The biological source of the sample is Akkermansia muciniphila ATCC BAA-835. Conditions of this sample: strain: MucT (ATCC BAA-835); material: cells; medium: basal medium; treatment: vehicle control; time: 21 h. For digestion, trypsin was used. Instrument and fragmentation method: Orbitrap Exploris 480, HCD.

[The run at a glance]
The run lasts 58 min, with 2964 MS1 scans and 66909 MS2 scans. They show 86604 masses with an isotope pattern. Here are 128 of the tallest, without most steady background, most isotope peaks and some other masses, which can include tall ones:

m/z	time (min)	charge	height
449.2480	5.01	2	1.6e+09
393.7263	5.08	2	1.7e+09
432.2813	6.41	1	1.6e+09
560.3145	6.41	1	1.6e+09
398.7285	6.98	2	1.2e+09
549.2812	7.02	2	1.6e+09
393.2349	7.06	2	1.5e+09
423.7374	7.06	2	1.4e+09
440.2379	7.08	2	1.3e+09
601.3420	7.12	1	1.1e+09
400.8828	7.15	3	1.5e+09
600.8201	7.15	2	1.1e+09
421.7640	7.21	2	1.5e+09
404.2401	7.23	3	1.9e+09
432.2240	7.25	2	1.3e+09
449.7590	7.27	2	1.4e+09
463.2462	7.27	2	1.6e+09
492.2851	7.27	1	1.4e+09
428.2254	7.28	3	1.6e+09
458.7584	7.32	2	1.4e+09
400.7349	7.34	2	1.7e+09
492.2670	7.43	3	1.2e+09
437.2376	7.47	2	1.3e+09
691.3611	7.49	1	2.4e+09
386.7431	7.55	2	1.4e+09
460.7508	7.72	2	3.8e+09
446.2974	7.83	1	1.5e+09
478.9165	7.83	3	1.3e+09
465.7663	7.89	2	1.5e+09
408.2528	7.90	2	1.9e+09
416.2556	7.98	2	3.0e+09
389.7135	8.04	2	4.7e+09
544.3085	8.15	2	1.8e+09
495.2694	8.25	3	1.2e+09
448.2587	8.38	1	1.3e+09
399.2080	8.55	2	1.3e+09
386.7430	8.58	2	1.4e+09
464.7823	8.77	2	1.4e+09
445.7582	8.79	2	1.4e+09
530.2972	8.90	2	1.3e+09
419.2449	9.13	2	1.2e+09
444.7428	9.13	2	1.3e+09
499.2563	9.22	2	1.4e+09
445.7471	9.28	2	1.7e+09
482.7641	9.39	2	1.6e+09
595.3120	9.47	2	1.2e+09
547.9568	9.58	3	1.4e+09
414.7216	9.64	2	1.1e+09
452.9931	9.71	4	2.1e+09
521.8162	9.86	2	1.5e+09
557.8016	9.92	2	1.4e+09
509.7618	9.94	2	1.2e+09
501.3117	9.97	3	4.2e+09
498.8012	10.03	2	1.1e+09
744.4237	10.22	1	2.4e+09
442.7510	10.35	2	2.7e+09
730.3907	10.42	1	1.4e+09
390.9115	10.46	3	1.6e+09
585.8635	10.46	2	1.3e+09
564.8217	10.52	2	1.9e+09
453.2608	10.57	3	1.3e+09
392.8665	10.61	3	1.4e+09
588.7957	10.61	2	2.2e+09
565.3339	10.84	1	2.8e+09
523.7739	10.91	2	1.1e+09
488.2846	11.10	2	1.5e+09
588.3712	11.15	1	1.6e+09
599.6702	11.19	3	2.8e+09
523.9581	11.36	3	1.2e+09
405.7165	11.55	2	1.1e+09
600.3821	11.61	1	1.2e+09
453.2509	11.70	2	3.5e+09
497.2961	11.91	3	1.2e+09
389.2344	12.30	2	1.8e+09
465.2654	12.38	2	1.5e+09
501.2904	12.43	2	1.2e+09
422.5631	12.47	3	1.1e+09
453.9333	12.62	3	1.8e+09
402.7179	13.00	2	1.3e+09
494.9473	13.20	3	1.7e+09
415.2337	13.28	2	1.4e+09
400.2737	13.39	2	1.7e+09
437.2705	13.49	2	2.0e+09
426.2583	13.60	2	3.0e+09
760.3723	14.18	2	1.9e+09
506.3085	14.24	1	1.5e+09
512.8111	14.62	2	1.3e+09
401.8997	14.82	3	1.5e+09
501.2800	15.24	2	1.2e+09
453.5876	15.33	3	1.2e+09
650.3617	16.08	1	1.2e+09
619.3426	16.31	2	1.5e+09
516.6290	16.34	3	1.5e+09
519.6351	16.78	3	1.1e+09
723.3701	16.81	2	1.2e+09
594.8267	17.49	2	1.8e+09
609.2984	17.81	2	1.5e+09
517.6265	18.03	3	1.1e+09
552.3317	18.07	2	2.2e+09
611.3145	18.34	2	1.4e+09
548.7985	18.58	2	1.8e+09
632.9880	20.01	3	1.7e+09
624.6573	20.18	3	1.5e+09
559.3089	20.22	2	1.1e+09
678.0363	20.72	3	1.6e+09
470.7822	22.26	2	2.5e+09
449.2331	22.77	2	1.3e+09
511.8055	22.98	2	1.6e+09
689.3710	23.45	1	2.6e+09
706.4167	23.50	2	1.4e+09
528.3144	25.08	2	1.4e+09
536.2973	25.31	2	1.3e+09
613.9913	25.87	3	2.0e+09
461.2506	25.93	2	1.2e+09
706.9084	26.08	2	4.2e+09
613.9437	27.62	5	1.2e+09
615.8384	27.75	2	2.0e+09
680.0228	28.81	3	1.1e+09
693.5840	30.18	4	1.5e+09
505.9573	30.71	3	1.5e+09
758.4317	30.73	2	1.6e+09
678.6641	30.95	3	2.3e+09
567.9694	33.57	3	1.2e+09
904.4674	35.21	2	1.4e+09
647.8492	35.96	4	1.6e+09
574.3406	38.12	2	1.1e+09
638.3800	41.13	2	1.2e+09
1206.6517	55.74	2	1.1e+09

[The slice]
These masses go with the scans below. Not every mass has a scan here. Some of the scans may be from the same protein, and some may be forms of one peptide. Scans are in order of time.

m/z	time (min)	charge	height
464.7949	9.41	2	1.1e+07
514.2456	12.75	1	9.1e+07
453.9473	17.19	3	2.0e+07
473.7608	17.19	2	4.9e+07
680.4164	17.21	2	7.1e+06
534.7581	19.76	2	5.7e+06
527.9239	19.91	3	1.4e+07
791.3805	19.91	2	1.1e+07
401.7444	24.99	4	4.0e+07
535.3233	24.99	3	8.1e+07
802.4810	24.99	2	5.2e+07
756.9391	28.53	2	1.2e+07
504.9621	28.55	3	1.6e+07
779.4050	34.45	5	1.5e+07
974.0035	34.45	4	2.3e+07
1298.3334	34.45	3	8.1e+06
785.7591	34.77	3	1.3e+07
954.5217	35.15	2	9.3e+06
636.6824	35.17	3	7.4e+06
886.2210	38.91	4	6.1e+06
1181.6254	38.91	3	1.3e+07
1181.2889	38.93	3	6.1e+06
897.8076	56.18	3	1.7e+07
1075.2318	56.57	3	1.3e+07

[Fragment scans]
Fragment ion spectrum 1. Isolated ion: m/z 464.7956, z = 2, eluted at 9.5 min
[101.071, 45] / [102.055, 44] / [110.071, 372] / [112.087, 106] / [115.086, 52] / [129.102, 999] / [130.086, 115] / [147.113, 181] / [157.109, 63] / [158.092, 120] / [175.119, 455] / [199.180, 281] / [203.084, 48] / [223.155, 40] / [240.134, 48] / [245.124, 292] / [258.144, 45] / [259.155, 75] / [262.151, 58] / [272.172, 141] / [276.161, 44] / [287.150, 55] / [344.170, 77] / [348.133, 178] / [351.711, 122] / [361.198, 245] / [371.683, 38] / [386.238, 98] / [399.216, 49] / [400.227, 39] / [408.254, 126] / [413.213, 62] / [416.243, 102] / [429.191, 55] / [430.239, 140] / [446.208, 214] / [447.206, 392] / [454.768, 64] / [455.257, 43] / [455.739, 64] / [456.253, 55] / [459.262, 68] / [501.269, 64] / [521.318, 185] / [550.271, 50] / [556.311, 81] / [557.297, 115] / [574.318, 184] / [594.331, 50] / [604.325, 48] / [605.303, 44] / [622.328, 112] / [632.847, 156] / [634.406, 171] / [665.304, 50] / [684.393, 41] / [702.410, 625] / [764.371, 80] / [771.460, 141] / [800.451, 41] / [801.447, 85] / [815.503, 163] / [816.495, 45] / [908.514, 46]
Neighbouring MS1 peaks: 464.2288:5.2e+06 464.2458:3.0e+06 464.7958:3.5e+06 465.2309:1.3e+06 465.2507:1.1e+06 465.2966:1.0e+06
Annotation: 147.113 [y_1 +K], 276.161 [y_2 +E], 574.318 [y_5 +QGI], 702.410 [y_6 +K], 351.711 [y_6(2+)], 815.503 [y_7 +L], 408.254 [y_7(2+)], 129.102 [y_1-H2O], 130.086 [y_1-NH3], 258.144 [y_2-H2O], 556.311 [y_5-H2O], 557.297 [y_5-NH3], 684.393 [y_6-H2O], 199.180 [a_2], 101.071 [imm(Q)], 102.055 [imm(E)]
Sequence: LLKQGIEK
Conf.: 0.99
From: Beta-lactamase domain protein (Amuc_2026, B2UP65)

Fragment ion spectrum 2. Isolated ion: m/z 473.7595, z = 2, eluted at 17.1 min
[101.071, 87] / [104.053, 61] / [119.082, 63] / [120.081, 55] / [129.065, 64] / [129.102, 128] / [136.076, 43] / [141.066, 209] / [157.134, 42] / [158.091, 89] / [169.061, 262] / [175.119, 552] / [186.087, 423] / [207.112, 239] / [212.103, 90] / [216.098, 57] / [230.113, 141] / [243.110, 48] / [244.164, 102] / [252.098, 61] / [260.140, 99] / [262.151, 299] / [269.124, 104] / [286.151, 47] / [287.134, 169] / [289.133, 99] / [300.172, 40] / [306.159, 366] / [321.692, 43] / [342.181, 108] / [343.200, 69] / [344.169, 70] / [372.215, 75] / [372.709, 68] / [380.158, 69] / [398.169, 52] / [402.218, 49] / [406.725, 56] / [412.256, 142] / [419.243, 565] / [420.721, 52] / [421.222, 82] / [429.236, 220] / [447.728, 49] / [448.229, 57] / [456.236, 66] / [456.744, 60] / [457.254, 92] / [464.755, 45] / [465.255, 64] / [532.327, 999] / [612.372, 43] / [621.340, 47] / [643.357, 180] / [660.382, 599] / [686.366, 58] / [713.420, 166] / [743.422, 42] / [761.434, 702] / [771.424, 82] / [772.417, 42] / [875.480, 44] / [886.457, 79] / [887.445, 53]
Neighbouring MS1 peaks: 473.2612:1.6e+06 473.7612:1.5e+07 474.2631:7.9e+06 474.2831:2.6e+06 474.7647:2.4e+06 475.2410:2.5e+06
Annotation: 175.119 [y_1 +R], 306.159 [y_2 +M], 419.243 [y_3 +I], 532.327 [y_4 +L], 660.382 [y_5 +Q], 761.434 [y_6 +T], 875.480 [y_7 +N], 186.087 [b_2 +AN], 287.134 [b_3 +T], 289.133 [y_2-NH3], 402.218 [y_3-NH3], 643.357 [y_5-NH3], 743.422 [y_6-H2O], 372.215 [y_6-H2O(2+)], 372.709 [y_6-NH3(2+)], 429.236 [y_7-H2O(2+)], 169.061 [b_2-NH3], 269.124 [b_3-H2O], 398.169 [b_4-NH3], 158.091 [a_2], 464.755 [prec-H2O(2+)], 212.103 [int TQ-H2O], 216.098 [int NT], 230.113 [int TQ], 343.200 [int TQL], 101.071 [imm(Q)], 104.053 [imm(M)]
Sequence: ANTQLIMR
Conf.: 0.99
From: Sugar transferase (Amuc_2080, B2UPB8)

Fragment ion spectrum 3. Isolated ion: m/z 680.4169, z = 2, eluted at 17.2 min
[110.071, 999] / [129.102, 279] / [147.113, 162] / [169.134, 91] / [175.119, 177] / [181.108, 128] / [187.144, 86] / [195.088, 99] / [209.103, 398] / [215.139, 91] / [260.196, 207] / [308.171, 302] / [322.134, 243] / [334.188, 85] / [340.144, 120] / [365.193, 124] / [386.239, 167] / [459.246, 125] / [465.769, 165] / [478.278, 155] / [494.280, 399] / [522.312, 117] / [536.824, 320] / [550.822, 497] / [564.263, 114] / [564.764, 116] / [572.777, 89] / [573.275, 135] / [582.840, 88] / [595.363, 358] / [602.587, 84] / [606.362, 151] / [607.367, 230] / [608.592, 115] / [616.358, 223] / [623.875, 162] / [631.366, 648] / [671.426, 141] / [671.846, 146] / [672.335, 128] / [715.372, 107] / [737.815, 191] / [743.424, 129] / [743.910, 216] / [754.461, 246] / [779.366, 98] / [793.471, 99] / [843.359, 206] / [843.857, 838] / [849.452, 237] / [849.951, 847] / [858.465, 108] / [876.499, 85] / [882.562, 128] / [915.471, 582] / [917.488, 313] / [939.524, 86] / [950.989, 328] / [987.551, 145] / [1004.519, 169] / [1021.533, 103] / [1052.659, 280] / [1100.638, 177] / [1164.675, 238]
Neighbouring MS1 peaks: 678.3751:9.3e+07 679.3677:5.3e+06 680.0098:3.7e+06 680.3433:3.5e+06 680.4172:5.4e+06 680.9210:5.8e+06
Annotation: 147.113 [y_1 +K], 260.196 [y_2 +I], 754.461 [y_6], 882.562 [y_7 +K], 1052.659 [y_9 +GL], 595.363 [y_10(2+) +H], 623.875 [y_11(2+) +G], 308.171 [b_3 +IGH], 365.193 [b_4 +G], 478.278 [b_5 +L], 987.551 [b_9], 494.280 [b_9(2+)], 1100.638 [b_10 +I], 550.822 [b_10(2+)], 607.367 [b_11(2+) +I], 129.102 [y_1-H2O], 110.071 [imm(H)]
Sequence: IGHGLKPFHIIK
Conf.: 0.99
From: Sugar transferase (Amuc_2080, B2UPB8)

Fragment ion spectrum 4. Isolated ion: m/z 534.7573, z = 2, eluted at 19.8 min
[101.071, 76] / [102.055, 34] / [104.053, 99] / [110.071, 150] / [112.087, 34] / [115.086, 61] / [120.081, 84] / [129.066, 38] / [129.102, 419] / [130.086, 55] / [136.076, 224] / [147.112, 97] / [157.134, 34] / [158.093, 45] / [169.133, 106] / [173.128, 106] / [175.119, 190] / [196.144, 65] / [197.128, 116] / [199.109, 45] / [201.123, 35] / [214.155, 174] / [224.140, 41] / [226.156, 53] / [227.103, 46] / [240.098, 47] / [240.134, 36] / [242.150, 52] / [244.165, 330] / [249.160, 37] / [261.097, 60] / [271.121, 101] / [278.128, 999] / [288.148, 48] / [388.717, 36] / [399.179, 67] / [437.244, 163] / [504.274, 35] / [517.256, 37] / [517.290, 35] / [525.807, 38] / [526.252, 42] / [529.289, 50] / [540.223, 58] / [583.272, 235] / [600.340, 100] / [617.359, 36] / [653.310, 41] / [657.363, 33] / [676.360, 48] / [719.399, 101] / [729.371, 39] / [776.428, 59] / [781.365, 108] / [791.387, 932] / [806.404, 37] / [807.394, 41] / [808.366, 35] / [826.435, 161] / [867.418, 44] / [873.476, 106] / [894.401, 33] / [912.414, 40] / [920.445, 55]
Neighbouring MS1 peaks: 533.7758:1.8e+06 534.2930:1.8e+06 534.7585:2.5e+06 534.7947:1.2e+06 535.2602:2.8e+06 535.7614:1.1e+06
Annotation: 175.119 [y_1 +R], 278.128 [y_2 +C], 540.223 [y_4 +FD], 653.310 [y_5 +I], 781.365 [y_6 +Q], 288.148 [b_2 +MR], 529.289 [b_4 +QI], 676.360 [b_5 +F], 791.387 [b_6 +D], 894.401 [b_7 +C], 158.093 [y_1-NH3], 920.445 [y_7-NH3], 271.121 [b_2-NH3], 399.179 [b_3-NH3], 214.155 [int QI-CO], 242.150 [int QI], 101.071 [imm(Q)], 104.053 [imm(M)], 112.087 [imm(R-NH3)], 120.081 [imm(F)]
Sequence: MRQIFDCR
Conf.: 0.99
From: Beta-lactamase domain protein (Amuc_2026, B2UP65)

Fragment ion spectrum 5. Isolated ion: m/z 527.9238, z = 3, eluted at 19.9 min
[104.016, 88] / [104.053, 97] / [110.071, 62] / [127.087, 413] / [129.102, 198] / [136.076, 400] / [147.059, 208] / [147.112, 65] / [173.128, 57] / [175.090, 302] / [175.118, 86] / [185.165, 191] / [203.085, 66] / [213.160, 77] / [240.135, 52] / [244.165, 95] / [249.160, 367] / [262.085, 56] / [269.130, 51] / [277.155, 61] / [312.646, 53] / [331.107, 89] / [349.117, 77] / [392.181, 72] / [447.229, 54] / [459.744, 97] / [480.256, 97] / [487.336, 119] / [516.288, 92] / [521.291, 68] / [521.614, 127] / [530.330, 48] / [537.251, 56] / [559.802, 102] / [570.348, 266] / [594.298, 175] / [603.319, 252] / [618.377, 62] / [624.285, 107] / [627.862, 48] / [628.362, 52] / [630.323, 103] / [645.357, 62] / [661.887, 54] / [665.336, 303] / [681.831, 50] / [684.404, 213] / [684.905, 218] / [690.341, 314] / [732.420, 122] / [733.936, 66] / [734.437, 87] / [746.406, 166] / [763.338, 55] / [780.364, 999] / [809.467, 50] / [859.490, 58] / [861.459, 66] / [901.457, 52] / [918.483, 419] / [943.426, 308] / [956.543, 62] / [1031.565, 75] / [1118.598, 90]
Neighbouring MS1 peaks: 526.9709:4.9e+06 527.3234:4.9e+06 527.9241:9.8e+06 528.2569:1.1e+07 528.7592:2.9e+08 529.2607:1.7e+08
Annotation: 147.112 [y_1 +K], 487.336 [y_4 +ALR], 618.377 [y_5 +M], 732.420 [y_6 +N], 861.459 [y_7 +E], 918.483 [y_8 +G], 459.744 [y_8(2+)], 1031.565 [y_9 +I], 516.288 [y_9(2+)], 1118.598 [y_10 +S], 559.802 [y_10(2+)], 603.319 [y_11(2+) +S], 690.341 [y_12(2+) +C(+71.04)], 203.085 [b_2 +AM], 129.102 [y_1-H2O], 901.457 [y_8-NH3], 681.831 [y_12-NH3(2+)], 175.090 [a_2], 331.107 [int C(+71.04)SS-H2O], 349.117 [int C(+71.04)SS], 104.053 [imm(M)]
Sequence: AMC(+71.04)SSIGENMALRK
Conf.: 0.90
From: Elongation factor Ts (tsf, B2UPX5)

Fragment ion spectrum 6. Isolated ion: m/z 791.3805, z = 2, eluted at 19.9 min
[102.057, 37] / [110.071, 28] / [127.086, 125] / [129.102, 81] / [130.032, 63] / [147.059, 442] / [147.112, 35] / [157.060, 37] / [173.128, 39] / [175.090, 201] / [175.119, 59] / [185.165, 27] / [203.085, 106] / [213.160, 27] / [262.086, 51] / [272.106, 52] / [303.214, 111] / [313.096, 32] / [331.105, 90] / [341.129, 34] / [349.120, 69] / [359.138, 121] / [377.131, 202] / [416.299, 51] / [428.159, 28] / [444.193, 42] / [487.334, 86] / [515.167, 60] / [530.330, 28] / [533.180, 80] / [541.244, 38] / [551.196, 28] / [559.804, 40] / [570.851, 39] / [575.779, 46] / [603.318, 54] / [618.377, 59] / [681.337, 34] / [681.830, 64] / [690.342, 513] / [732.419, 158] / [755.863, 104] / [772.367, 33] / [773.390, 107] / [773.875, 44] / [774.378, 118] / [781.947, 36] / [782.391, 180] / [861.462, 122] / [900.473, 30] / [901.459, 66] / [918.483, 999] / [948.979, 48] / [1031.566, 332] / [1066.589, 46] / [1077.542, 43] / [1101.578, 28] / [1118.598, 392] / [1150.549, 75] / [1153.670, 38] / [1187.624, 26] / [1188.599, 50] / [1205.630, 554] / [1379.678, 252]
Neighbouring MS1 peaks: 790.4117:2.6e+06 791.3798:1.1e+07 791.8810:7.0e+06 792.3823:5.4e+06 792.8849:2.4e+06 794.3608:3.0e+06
The same neutral mass as scan 5, at another charge and at about the same time. The peaks in common include scan 5's y_6, y_7, y_8, y_9, y_10, y_10(2+), y_11(2+) and y_12(2+).
Annotation: 147.112 [y_1 +K], 303.214 [y_2 +R], 416.299 [y_3 +L], 487.334 [y_4 +A], 618.377 [y_5 +M], 732.419 [y_6 +N], 861.462 [y_7 +E], 918.483 [y_8 +G], 1031.566 [y_9 +I], 1118.598 [y_10 +S], 559.804 [y_10(2+)], 1205.630 [y_11 +S], 603.318 [y_11(2+)], 1379.678 [y_12 +C(+71.04)], 690.342 [y_12(2+)], 755.863 [y_13(2+) +M], 203.085 [b_2 +AM], 377.131 [b_3 +C(+71.04)], 551.196 [b_5 +SS], 129.102 [y_1-H2O], 900.473 [y_8-H2O], 901.459 [y_8-NH3], 1101.578 [y_10-NH3], 1187.624 [y_11-H2O], 1188.599 [y_11-NH3], 681.337 [y_12-H2O(2+)], 681.830 [y_12-NH3(2+)], 533.180 [b_5-H2O], 175.090 [a_2], 262.086 [int C(+71.04)S], 331.105 [int C(+71.04)SS-H2O], 349.120 [int C(+71.04)SS]
Sequence: AMC(+71.04)SSIGENMALRK
Conf.: 0.90
From: Elongation factor Ts (tsf, B2UPX5)

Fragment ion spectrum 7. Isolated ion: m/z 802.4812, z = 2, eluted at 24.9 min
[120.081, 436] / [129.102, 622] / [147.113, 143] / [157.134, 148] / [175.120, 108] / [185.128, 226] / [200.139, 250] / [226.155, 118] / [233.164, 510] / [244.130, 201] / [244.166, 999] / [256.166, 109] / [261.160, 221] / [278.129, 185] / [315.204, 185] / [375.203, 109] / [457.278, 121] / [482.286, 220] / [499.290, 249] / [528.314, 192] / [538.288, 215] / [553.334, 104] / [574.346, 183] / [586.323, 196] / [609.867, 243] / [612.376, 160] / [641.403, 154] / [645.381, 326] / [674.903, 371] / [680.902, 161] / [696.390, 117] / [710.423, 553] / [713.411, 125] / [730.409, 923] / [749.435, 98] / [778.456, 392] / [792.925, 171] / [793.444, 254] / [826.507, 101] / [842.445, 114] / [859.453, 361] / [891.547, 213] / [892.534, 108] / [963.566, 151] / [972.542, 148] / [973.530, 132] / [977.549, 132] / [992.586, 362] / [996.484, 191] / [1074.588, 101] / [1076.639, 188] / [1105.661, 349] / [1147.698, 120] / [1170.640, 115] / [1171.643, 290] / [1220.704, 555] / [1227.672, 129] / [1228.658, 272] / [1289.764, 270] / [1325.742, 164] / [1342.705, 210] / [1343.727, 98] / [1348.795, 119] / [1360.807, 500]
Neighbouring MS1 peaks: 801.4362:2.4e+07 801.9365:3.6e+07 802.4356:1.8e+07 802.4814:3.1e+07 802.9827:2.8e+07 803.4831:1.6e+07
Annotation: 147.113 [y_1 +K], 244.166 [y_2 +P], 315.204 [y_3 +A], 457.278 [y_5 +AA], 528.314 [y_6 +A], 641.403 [y_7 +I], 778.456 [y_8 +H], 891.547 [y_9 +L], 992.586 [y_10 +T], 1105.661 [y_11 +L], 553.334 [y_11(2+)], 1220.704 [y_12 +D], 1348.795 [y_13 +K], 674.903 [y_13(2+)], 710.423 [y_14(2+) +A], 185.128 [b_2 +AL], 256.166 [b_3 +A], 499.290 [b_5 +KD], 612.376 [b_6 +L], 713.411 [b_7 +T], 826.507 [b_8 +L], 963.566 [b_9 +H], 482.286 [b_9(2+)], 1076.639 [b_10 +I], 1147.698 [b_11 +A], 574.346 [b_11(2+)], 609.867 [b_12(2+) +A], 1289.764 [b_13 +A], 645.381 [b_13(2+)], 1360.807 [b_14 +A], 680.902 [b_14(2+)], 129.102 [y_1-H2O], 226.155 [y_2-H2O], 696.390 [b_7-NH3], 157.134 [a_2], 200.139 [int AK], 244.130 [int KD]
Sequence: ALAKDLTLHIAAAAPK
Conf.: 0.99
From: Elongation factor Ts (tsf, B2UPX5)
Probable co-eluting peptide: FINGPTLEPGGTATVK (2+), giving 261.160 [b_2], 375.203 [b_3], 730.409 [y_8], 859.453 [y_9], 972.542 [y_10], 1170.640 [y_12]

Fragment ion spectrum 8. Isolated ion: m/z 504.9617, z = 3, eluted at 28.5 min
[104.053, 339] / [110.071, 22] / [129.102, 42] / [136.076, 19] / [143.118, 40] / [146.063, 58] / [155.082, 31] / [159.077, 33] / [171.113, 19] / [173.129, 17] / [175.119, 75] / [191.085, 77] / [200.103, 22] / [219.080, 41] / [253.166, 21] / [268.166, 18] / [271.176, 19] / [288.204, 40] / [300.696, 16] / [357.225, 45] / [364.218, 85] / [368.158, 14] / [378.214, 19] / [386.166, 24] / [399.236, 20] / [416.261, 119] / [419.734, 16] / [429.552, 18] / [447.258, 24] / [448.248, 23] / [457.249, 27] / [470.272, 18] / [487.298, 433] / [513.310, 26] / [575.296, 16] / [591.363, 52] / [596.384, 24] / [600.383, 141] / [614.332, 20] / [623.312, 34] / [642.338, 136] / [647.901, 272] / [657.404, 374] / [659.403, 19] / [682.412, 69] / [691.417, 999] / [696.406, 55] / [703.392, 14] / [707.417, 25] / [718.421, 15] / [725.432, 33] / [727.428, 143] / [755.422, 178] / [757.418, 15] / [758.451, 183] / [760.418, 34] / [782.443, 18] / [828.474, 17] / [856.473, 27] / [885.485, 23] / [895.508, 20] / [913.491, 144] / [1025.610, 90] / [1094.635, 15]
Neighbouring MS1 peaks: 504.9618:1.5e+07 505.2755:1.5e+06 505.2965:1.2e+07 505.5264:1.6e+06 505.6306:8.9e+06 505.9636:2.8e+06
Annotation: 175.119 [y_1 +R], 288.204 [y_2 +I], 416.261 [y_3 +Q], 487.298 [y_4 +A], 600.383 [y_5 +L], 300.696 [y_5(2+)], 657.404 [y_6 +G], 758.451 [y_7 +T], 1025.610 [y_10 +PGI], 513.310 [y_10(2+)], 591.363 [y_11(2+) +R], 647.901 [y_12(2+) +L], 691.417 [y_13(2+) +S], 219.080 [b_2 +MS], 642.338 [b_6], 755.422 [b_7 +I], 378.214 [b_7(2+)], 856.473 [b_8 +T], 913.491 [b_9 +G], 457.249 [b_9(2+)], 271.176 [y_2-NH3], 399.236 [y_3-NH3], 470.272 [y_4-NH3], 682.412 [y_13-H2O(2+)], 419.734 [b_8-H2O(2+)], 448.248 [b_9-H2O(2+)], 191.085 [a_2], 727.428 [a_7], 828.474 [a_8], 143.118 [int GI-CO], 155.082 [int PG], 159.077 [int TG], 171.113 [int GI], 200.103 [int AQ], 268.166 [int PGI], 357.225 [int SLR], 104.053 [imm(M)]
Sequence: MSLRPGITGLAQIR
Conf.: 0.99
From: Sugar transferase (Amuc_2080, B2UPB8)

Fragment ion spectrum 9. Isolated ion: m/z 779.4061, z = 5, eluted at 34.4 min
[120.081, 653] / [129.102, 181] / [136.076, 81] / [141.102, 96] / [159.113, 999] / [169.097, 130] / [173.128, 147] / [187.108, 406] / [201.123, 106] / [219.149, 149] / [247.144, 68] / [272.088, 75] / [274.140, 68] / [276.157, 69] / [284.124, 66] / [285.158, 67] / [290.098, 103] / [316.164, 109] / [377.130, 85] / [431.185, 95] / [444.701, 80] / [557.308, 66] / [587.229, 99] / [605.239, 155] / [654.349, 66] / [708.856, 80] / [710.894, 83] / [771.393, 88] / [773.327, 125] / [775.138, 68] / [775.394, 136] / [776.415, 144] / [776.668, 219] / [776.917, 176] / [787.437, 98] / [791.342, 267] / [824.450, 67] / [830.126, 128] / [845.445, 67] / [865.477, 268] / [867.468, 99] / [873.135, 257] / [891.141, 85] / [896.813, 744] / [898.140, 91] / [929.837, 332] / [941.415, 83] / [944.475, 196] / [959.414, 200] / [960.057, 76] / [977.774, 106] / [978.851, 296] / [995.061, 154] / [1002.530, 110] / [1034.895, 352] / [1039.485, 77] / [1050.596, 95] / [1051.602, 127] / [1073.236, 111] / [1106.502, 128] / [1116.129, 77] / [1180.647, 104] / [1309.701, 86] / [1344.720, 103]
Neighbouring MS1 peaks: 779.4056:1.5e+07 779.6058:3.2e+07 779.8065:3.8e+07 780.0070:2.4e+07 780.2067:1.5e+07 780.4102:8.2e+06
Annotation: 276.157 [y_2 +EK], 865.477 [y_7], 1050.596 [y_9 +GK], 654.349 [y_11(2+) +QE], 710.894 [y_12(2+) +I], 995.061 [y_17(2+)], 1051.602 [y_18(2+) +I], 1116.129 [y_19(2+) +E], 830.126 [y_21(3+) +EQ], 873.135 [y_22(3+) +E], 1344.720 [y_23(2+) +A], 896.813 [y_23(3+)], 929.837 [y_24(3+) +V], 978.851 [y_25(3+) +F], 1002.530 [y_26(3+) +A], 1034.895 [y_27(3+) +P], 1073.236 [y_28(3+) +D], 187.108 [b_2 +SV], 274.140 [b_3 +S], 791.342 [b_8], 1106.502 [b_11 +PAF], 129.102 [y_1-H2O], 169.097 [b_2-H2O], 773.327 [b_8-H2O], 941.415 [b_10-H2O], 159.113 [a_2], 173.128 [int SL-CO], 201.123 [int SL], 219.149 [int FV-CO], 247.144 [int FV], 272.088 [int SSD-H2O], 284.124 [int DPA], 290.098 [int SSD], 316.164 [int PAF], 377.130 [int SSDS], 120.081 [imm(F)]
Sequence: SVSSDSLDPAFVAEEQEIAKQQLIQEGKPEHLLEK
Conf.: 0.99
From: Elongation factor Ts (tsf, B2UPX5)

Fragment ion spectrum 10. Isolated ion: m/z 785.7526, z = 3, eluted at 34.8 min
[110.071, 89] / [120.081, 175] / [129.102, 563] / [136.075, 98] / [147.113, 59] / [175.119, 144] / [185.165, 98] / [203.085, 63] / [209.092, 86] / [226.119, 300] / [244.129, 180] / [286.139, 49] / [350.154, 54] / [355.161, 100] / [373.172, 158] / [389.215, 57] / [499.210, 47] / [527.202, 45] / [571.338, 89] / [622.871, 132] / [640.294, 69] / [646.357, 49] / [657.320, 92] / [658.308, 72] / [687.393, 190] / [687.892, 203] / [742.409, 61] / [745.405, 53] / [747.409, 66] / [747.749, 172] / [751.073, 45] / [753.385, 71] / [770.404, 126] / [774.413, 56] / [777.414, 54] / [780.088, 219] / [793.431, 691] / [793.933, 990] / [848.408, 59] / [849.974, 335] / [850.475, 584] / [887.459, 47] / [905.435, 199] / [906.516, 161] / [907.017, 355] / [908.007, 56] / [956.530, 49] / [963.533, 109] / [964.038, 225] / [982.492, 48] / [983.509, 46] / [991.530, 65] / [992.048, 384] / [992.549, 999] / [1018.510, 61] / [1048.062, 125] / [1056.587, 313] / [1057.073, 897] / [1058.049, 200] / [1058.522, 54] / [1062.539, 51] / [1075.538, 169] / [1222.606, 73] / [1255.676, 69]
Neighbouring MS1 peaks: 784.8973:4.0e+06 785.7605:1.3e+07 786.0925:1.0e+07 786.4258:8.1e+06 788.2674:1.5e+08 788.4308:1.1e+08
Annotation: 175.119 [y_1 +R], 622.871 [y_11(2+)], 687.393 [y_12(2+) +E], 793.431 [y_14(2+) +PD], 849.974 [y_15(2+) +L], 906.516 [y_16(2+) +L], 963.533 [y_17(2+) +N], 992.048 [y_18(2+) +G], 747.409 [y_20(3+) +KE], 244.129 [b_2 +DK], 373.172 [b_3 +E], 657.320 [b_6 +GNL], 770.404 [b_7 +L], 982.492 [b_9 +PD], 1048.062 [y_19-NH3(2+)], 226.119 [b_2-H2O], 355.161 [b_3-H2O], 640.294 [b_6-NH3], 753.385 [b_7-NH3], 742.409 [a_7], 780.088 [prec-NH3(3+)], 687.892 [y_12(2+) isotope], 747.749 [y_20(3+) isotope], 793.933 [y_14(2+) isotope], 850.475 [y_15(2+) isotope], 964.038 [y_17(2+) isotope]
Sequence: DKEGNLLPDEERTTVLGSLLR
Conf.: 0.90
From: Sugar transferase (Amuc_2080, B2UPB8)

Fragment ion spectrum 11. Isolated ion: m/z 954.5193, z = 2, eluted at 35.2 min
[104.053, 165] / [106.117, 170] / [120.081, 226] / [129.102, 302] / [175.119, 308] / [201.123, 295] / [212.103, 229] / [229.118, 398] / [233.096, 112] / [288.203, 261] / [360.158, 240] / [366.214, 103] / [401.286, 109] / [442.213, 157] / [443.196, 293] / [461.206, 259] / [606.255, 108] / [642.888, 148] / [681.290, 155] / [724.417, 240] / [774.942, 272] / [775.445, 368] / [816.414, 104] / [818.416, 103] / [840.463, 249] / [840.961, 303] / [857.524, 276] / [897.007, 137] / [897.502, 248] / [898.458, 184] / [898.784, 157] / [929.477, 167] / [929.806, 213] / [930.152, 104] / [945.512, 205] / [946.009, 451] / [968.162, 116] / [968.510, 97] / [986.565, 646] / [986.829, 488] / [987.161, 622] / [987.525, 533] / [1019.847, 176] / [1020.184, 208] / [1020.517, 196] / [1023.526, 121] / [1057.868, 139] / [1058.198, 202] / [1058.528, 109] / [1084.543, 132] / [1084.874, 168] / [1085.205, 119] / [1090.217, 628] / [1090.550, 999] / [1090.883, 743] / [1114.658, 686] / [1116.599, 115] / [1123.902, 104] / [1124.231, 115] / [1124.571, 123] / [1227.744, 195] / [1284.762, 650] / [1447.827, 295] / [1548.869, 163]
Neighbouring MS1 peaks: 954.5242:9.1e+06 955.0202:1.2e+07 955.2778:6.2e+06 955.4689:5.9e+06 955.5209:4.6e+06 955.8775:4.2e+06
Annotation: 175.119 [y_1 +R], 288.203 [y_2 +L], 401.286 [y_3 +I], 857.524 [y_7], 986.565 [y_8 +E], 1114.658 [y_9 +K], 1227.744 [y_10 +L], 1284.762 [y_11 +G], 642.888 [y_11(2+)], 1447.827 [y_12 +Y], 724.417 [y_12(2+)], 1548.869 [y_13 +T], 774.942 [y_13(2+)], 840.463 [y_14(2+) +M], 897.007 [y_15(2+) +L], 229.118 [b_2 +DL], 360.158 [b_3 +M], 461.206 [b_4 +T], 681.290 [b_6 +YG], 443.196 [b_4-H2O], 606.255 [b_5-H2O], 201.123 [a_2], 945.512 [prec-H2O(2+)], 946.009 [prec-NH3(2+)], 233.096 [int MT], 104.053 [imm(M)], 775.445 [y_13(2+) isotope], 840.961 [y_14(2+) isotope], 897.502 [y_15(2+) isotope]
Sequence: DLMTYGLKENTQLILR
Conf.: 0.99
From: Sugar transferase (Amuc_2080, B2UPB8)

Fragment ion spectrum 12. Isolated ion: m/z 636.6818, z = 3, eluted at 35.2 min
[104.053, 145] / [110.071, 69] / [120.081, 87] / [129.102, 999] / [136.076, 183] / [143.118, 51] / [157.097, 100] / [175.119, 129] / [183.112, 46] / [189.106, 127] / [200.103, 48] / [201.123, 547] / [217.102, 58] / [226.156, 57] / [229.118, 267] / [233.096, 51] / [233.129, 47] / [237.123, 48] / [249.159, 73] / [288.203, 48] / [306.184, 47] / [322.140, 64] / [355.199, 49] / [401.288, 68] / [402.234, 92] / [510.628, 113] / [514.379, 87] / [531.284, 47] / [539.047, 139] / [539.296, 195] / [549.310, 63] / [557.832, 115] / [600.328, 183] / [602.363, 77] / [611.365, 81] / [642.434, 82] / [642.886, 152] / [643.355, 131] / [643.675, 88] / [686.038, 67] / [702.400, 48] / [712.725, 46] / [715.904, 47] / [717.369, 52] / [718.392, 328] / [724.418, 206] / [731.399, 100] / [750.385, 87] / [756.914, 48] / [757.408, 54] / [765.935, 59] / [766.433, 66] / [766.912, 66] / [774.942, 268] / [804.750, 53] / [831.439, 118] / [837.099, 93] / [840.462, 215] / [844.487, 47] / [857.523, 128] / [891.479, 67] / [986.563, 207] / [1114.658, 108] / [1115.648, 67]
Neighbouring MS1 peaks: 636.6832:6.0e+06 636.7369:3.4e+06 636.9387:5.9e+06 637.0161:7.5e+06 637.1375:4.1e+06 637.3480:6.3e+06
The same neutral mass as scan 11, at another charge and at about the same time. The peaks in common include that scan's y_3, y_7, y_8, y_9, y_11(2+), y_12(2+), y_13(2+) and y_14(2+).
Annotation: 175.119 [y_1 +R], 288.203 [y_2 +L], 401.288 [y_3 +I], 642.434 [y_5 +QL], 857.523 [y_7 +NT], 986.563 [y_8 +E], 1114.658 [y_9 +K], 557.832 [y_9(2+)], 642.886 [y_11(2+) +GL], 724.418 [y_12(2+) +Y], 774.942 [y_13(2+) +T], 840.462 [y_14(2+) +M], 229.118 [b_2 +DL], 715.904 [y_12-NH3(2+)], 765.935 [y_13-H2O(2+)], 766.433 [y_13-NH3(2+)], 201.123 [a_2], 233.096 [int MT], 322.140 [int TYG], 104.053 [imm(M)], 136.076 [imm(Y)]
Sequence: DLMTYGLKENTQLILR
Conf.: 0.99
From: Sugar transferase (Amuc_2080, B2UPB8)

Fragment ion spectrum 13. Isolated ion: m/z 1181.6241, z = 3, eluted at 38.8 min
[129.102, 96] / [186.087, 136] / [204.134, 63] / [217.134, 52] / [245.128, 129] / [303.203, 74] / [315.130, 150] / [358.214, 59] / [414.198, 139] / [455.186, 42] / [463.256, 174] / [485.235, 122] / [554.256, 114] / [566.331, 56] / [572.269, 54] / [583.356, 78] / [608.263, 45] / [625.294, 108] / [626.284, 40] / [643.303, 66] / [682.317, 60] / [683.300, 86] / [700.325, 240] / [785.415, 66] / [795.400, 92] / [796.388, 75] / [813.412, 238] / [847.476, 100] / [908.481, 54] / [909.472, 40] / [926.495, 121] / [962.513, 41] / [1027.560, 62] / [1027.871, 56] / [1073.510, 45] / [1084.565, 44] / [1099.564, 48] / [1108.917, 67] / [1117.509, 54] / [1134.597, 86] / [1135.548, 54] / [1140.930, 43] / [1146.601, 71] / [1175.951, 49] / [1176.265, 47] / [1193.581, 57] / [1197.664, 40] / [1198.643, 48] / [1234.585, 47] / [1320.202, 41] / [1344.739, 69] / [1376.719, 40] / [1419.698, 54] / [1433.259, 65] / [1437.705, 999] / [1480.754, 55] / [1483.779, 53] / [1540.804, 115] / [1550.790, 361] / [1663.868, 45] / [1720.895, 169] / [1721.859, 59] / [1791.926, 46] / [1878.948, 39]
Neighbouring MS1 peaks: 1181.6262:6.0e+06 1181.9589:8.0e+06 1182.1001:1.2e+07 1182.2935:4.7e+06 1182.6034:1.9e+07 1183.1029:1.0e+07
Annotation: 463.256 [y_4], 1480.754 [y_27(2+)], 583.356 [b_5], 1197.664 [b_11], 1344.739 [b_12 +F], 1376.719 [b_25(2+)], 1433.259 [b_26(2+) +L], 1483.779 [b_27(2+) +T], 1540.804 [b_28(2+) +N], 566.331 [b_5-NH3], 1175.951 [prec-NH3(3+)]
Sequence: KVLNQPATTMIFPGHGPYTNVKN(+0.98)ELLTNPFIS
Conf.: 0.45
Alternative assignments: KVLNQPATTMIFPGHGPYTN(+0.98)VKNELLTNPFIS - 0.35; something unlisted - 0.20
These differ only in where the modification sits.
From: Beta-lactamase domain protein (Amuc_2026, B2UP65), if the peptide is right

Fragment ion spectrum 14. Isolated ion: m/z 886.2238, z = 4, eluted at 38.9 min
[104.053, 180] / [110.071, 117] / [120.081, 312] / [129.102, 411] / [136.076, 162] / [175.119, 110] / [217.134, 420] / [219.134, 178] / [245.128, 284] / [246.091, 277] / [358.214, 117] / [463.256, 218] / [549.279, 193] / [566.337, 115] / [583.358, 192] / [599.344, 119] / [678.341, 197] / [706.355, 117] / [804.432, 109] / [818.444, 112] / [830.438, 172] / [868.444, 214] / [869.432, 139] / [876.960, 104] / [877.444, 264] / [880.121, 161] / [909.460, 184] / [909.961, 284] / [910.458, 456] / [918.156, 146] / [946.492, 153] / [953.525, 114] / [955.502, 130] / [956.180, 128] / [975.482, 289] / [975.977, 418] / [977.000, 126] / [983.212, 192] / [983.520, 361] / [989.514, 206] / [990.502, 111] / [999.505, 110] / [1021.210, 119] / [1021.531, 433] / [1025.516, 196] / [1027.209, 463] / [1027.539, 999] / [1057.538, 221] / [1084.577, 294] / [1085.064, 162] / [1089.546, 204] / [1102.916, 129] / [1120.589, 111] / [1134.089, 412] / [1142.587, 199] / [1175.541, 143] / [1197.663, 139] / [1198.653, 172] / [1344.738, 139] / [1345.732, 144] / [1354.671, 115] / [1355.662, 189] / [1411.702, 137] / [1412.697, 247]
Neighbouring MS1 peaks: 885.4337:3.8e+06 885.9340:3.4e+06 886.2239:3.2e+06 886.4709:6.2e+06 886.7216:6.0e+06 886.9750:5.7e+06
Annotation: 219.134 [y_2 +IS], 463.256 [y_4 +PF], 678.341 [y_6 +TN], 876.960 [y_15(2+)], 583.358 [b_5], 953.525 [b_9], 1084.577 [b_10 +M], 1197.663 [b_11 +I], 599.344 [b_11(2+)], 1344.738 [b_12 +F], 818.444 [b_15(2+) +PGH], 977.000 [b_18(2+) +GPY], 1027.539 [b_19(2+) +T], 1134.089 [b_21(2+) +NV], 880.121 [b_24(3+) +KNE], 955.502 [b_26(3+) +LL], 1027.209 [b_28(3+) +TN], 868.444 [y_15-NH3(2+)], 566.337 [b_5-NH3], 358.214 [int IFP], 104.053 [imm(M)], 110.071 [imm(H)], 120.081 [imm(F)], 136.076 [imm(Y)], 1345.732 [b_12 isotope]
Sequence: KVLNQPATTMIFPGHGPYTNVKNELLTNPFIS
Conf.: 0.90
From: Beta-lactamase domain protein (Amuc_2026, B2UP65)

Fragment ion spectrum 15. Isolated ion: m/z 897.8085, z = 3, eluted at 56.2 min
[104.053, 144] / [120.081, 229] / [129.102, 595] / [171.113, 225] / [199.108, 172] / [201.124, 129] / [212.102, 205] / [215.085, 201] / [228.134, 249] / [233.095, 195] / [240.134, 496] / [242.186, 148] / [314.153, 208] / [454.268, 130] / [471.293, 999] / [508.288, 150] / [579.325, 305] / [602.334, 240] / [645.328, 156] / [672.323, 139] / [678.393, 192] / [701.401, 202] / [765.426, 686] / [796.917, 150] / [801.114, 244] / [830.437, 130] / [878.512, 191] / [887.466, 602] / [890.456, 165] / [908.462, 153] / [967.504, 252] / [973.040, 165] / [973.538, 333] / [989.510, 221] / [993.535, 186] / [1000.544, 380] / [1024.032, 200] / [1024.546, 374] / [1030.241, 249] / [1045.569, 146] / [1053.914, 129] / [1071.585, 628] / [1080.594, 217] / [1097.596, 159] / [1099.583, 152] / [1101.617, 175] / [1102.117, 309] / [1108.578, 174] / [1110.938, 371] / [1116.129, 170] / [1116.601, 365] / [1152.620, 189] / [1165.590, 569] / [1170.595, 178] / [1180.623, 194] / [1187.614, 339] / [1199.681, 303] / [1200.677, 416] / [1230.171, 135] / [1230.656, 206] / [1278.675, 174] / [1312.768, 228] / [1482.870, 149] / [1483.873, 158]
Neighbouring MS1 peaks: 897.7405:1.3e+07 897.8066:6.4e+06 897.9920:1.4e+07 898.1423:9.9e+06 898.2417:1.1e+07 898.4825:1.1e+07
Annotation: 508.288 [y_4], 579.325 [y_5 +A], 678.393 [y_6 +V], 765.426 [y_7 +S], 878.512 [y_8 +I], 993.535 [y_9 +D], 1165.590 [y_11 +GD], 1278.675 [y_12 +L], 796.917 [y_15(2+) +GKE], 967.504 [y_18(2+) +NQV], 1080.594 [y_20(2+) +LL], 1180.623 [y_22(2+) +EA], 1230.171 [y_23(2+) +V], 233.095 [b_2 +MT], 645.328 [b_6], 1099.583 [b_10], 1071.585 [y_20-H2O(2+)], 215.085 [b_2-H2O], 314.153 [b_3-H2O], 104.053 [imm(M)], 120.081 [imm(F)]
Sequence: MTVEALLNQVGKELGDDISVASFVR
Conf.: 0.99
From: Elongation factor Ts (tsf, B2UPX5)

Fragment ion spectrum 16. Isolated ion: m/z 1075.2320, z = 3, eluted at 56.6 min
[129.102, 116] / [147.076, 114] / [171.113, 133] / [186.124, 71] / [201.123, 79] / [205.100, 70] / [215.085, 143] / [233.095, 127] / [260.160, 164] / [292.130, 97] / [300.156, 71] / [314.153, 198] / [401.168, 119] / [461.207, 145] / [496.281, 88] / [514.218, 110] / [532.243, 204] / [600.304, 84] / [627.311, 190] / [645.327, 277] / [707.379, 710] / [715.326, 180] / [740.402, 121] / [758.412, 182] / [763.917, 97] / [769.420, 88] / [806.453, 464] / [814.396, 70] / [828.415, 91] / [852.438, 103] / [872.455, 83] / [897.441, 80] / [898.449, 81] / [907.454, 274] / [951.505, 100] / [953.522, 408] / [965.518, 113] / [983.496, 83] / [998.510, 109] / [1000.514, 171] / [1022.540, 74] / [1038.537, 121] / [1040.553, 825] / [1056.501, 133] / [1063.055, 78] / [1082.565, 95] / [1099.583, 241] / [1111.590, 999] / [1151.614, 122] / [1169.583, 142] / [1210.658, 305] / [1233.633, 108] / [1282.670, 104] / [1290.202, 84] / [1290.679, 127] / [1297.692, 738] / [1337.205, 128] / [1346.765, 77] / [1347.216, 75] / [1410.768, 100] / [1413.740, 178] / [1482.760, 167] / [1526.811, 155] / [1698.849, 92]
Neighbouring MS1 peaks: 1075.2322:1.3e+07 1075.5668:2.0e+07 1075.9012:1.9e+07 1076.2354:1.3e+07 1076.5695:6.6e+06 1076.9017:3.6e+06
Against scan 15, the neutral mass is about 532.27 Da heavier. Recurring here: scan 15's b_2, b_6 and b_10. Moved by the same mass: that scan's y_4 to 1040.553 (y_9 here), y_5 to 1111.590 (y_10 here), y_6 to 1210.658 (y_11 here), y_7 to 1297.692 (y_12 here), y_8 to 1410.768 (y_13 here).
Annotation: 147.076 [y_2 +GA], 260.160 [y_3 +L], 707.379 [y_6 +RYQ], 806.453 [y_7 +V], 953.522 [y_8 +F], 1040.553 [y_9 +S], 1111.590 [y_10 +A], 1210.658 [y_11 +V], 1297.692 [y_12 +S], 1410.768 [y_13 +I], 1063.055 [y_20(2+)], 1233.633 [y_23(2+) +NQV], 233.095 [b_2 +MT], 461.207 [b_4 +VE], 532.243 [b_5 +A], 645.327 [b_6 +L], 758.412 [b_7 +L], 872.455 [b_8 +N], 1000.514 [b_9 +Q], 1099.583 [b_10 +V], 1413.740 [b_13 +GKE], 763.917 [b_14(2+) +L], 907.454 [b_17(2+) +GDD], 1337.205 [b_25(2+)], 1482.760 [b_27(2+) +YQ], 1022.540 [y_9-H2O], 215.085 [b_2-H2O], 314.153 [b_3-H2O], 627.311 [b_6-H2O], 740.402 [b_7-H2O], 983.496 [b_9-NH3], 1082.565 [b_10-NH3], 898.449 [b_17-H2O(2+)], 998.510 [b_19-H2O(2+)], 205.100 [a_2], 171.113 [int LG], 186.124 [int GK], 201.123 [int TV], 292.130 [int YQ], 300.156 [int VEA], 401.168 [int LGDD]
Sequence: MTVEALLNQVGKELGDDISVASFVRYQLGA
Conf.: 0.99
From: Elongation factor Ts (tsf, B2UPX5)

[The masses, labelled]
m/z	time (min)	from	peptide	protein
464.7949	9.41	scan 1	LLKQGIEK	Beta-lactamase domain protein (B2UP65)
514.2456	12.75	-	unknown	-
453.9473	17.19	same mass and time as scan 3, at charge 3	IGHGLKPFHIIK	Sugar transferase (B2UPB8)
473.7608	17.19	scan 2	ANTQLIMR	Sugar transferase (B2UPB8)
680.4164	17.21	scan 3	IGHGLKPFHIIK	Sugar transferase (B2UPB8)
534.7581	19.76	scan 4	MRQIFDCR	Beta-lactamase domain protein (B2UP65)
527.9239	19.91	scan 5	AMC(+71.04)SSIGENMALRK	tsf
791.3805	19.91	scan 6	AMC(+71.04)SSIGENMALRK	tsf
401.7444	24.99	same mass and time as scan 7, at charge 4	ALAKDLTLHIAAAAPK	tsf
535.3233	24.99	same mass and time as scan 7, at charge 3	ALAKDLTLHIAAAAPK	tsf
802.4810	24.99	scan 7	ALAKDLTLHIAAAAPK	tsf
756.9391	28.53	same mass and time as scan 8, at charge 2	MSLRPGITGLAQIR	Sugar transferase (B2UPB8)
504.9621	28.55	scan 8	MSLRPGITGLAQIR	Sugar transferase (B2UPB8)
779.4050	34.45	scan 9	SVSSDSLDPAFVAEEQEIAKQQLIQEGKPEHLLEK	tsf
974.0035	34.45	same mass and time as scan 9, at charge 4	SVSSDSLDPAFVAEEQEIAKQQLIQEGKPEHLLEK	tsf
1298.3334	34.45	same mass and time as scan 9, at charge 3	SVSSDSLDPAFVAEEQEIAKQQLIQEGKPEHLLEK	tsf
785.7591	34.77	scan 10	DKEGNLLPDEERTTVLGSLLR	Sugar transferase (B2UPB8)
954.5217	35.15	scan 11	DLMTYGLKENTQLILR	Sugar transferase (B2UPB8)
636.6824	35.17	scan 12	DLMTYGLKENTQLILR	Sugar transferase (B2UPB8)
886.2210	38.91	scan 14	KVLNQPATTMIFPGHGPYTNVKNELLTNPFIS	Beta-lactamase domain protein (B2UP65)
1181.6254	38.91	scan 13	KVLNQPATTMIFPGHGPYTNVKN(+0.98)ELLTNPFIS (only a guess)	Beta-lactamase domain protein (B2UP65), if the peptide is right
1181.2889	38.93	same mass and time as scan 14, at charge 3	KVLNQPATTMIFPGHGPYTNVKNELLTNPFIS	Beta-lactamase domain protein (B2UP65)
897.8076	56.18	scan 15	MTVEALLNQVGKELGDDISVASFVR	tsf
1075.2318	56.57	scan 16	MTVEALLNQVGKELGDDISVASFVRYQLGA	tsf

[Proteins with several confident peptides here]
- Scans 1, 4 and 14: 3 peptides of Beta-lactamase domain protein (Amuc_2026, B2UP65). These scans cover residues 67-74 and 170-209 of its 209 residues. Scan 13 may belong here too.
- Scans 2, 3, 8, 10, 11 and 12: 5 peptides of Sugar transferase (Amuc_2080, B2UPB8). These scans cover residues 67-78, 87-107, 150-163, 224-239 and 268-275 of its 282 residues.
- Scans 5, 6, 7, 9, 15 and 16: 5 peptides of Elongation factor Ts (tsf, B2UPX5). These scans cover residues 129-142, 185-235 and 263-292 of its 292 residues.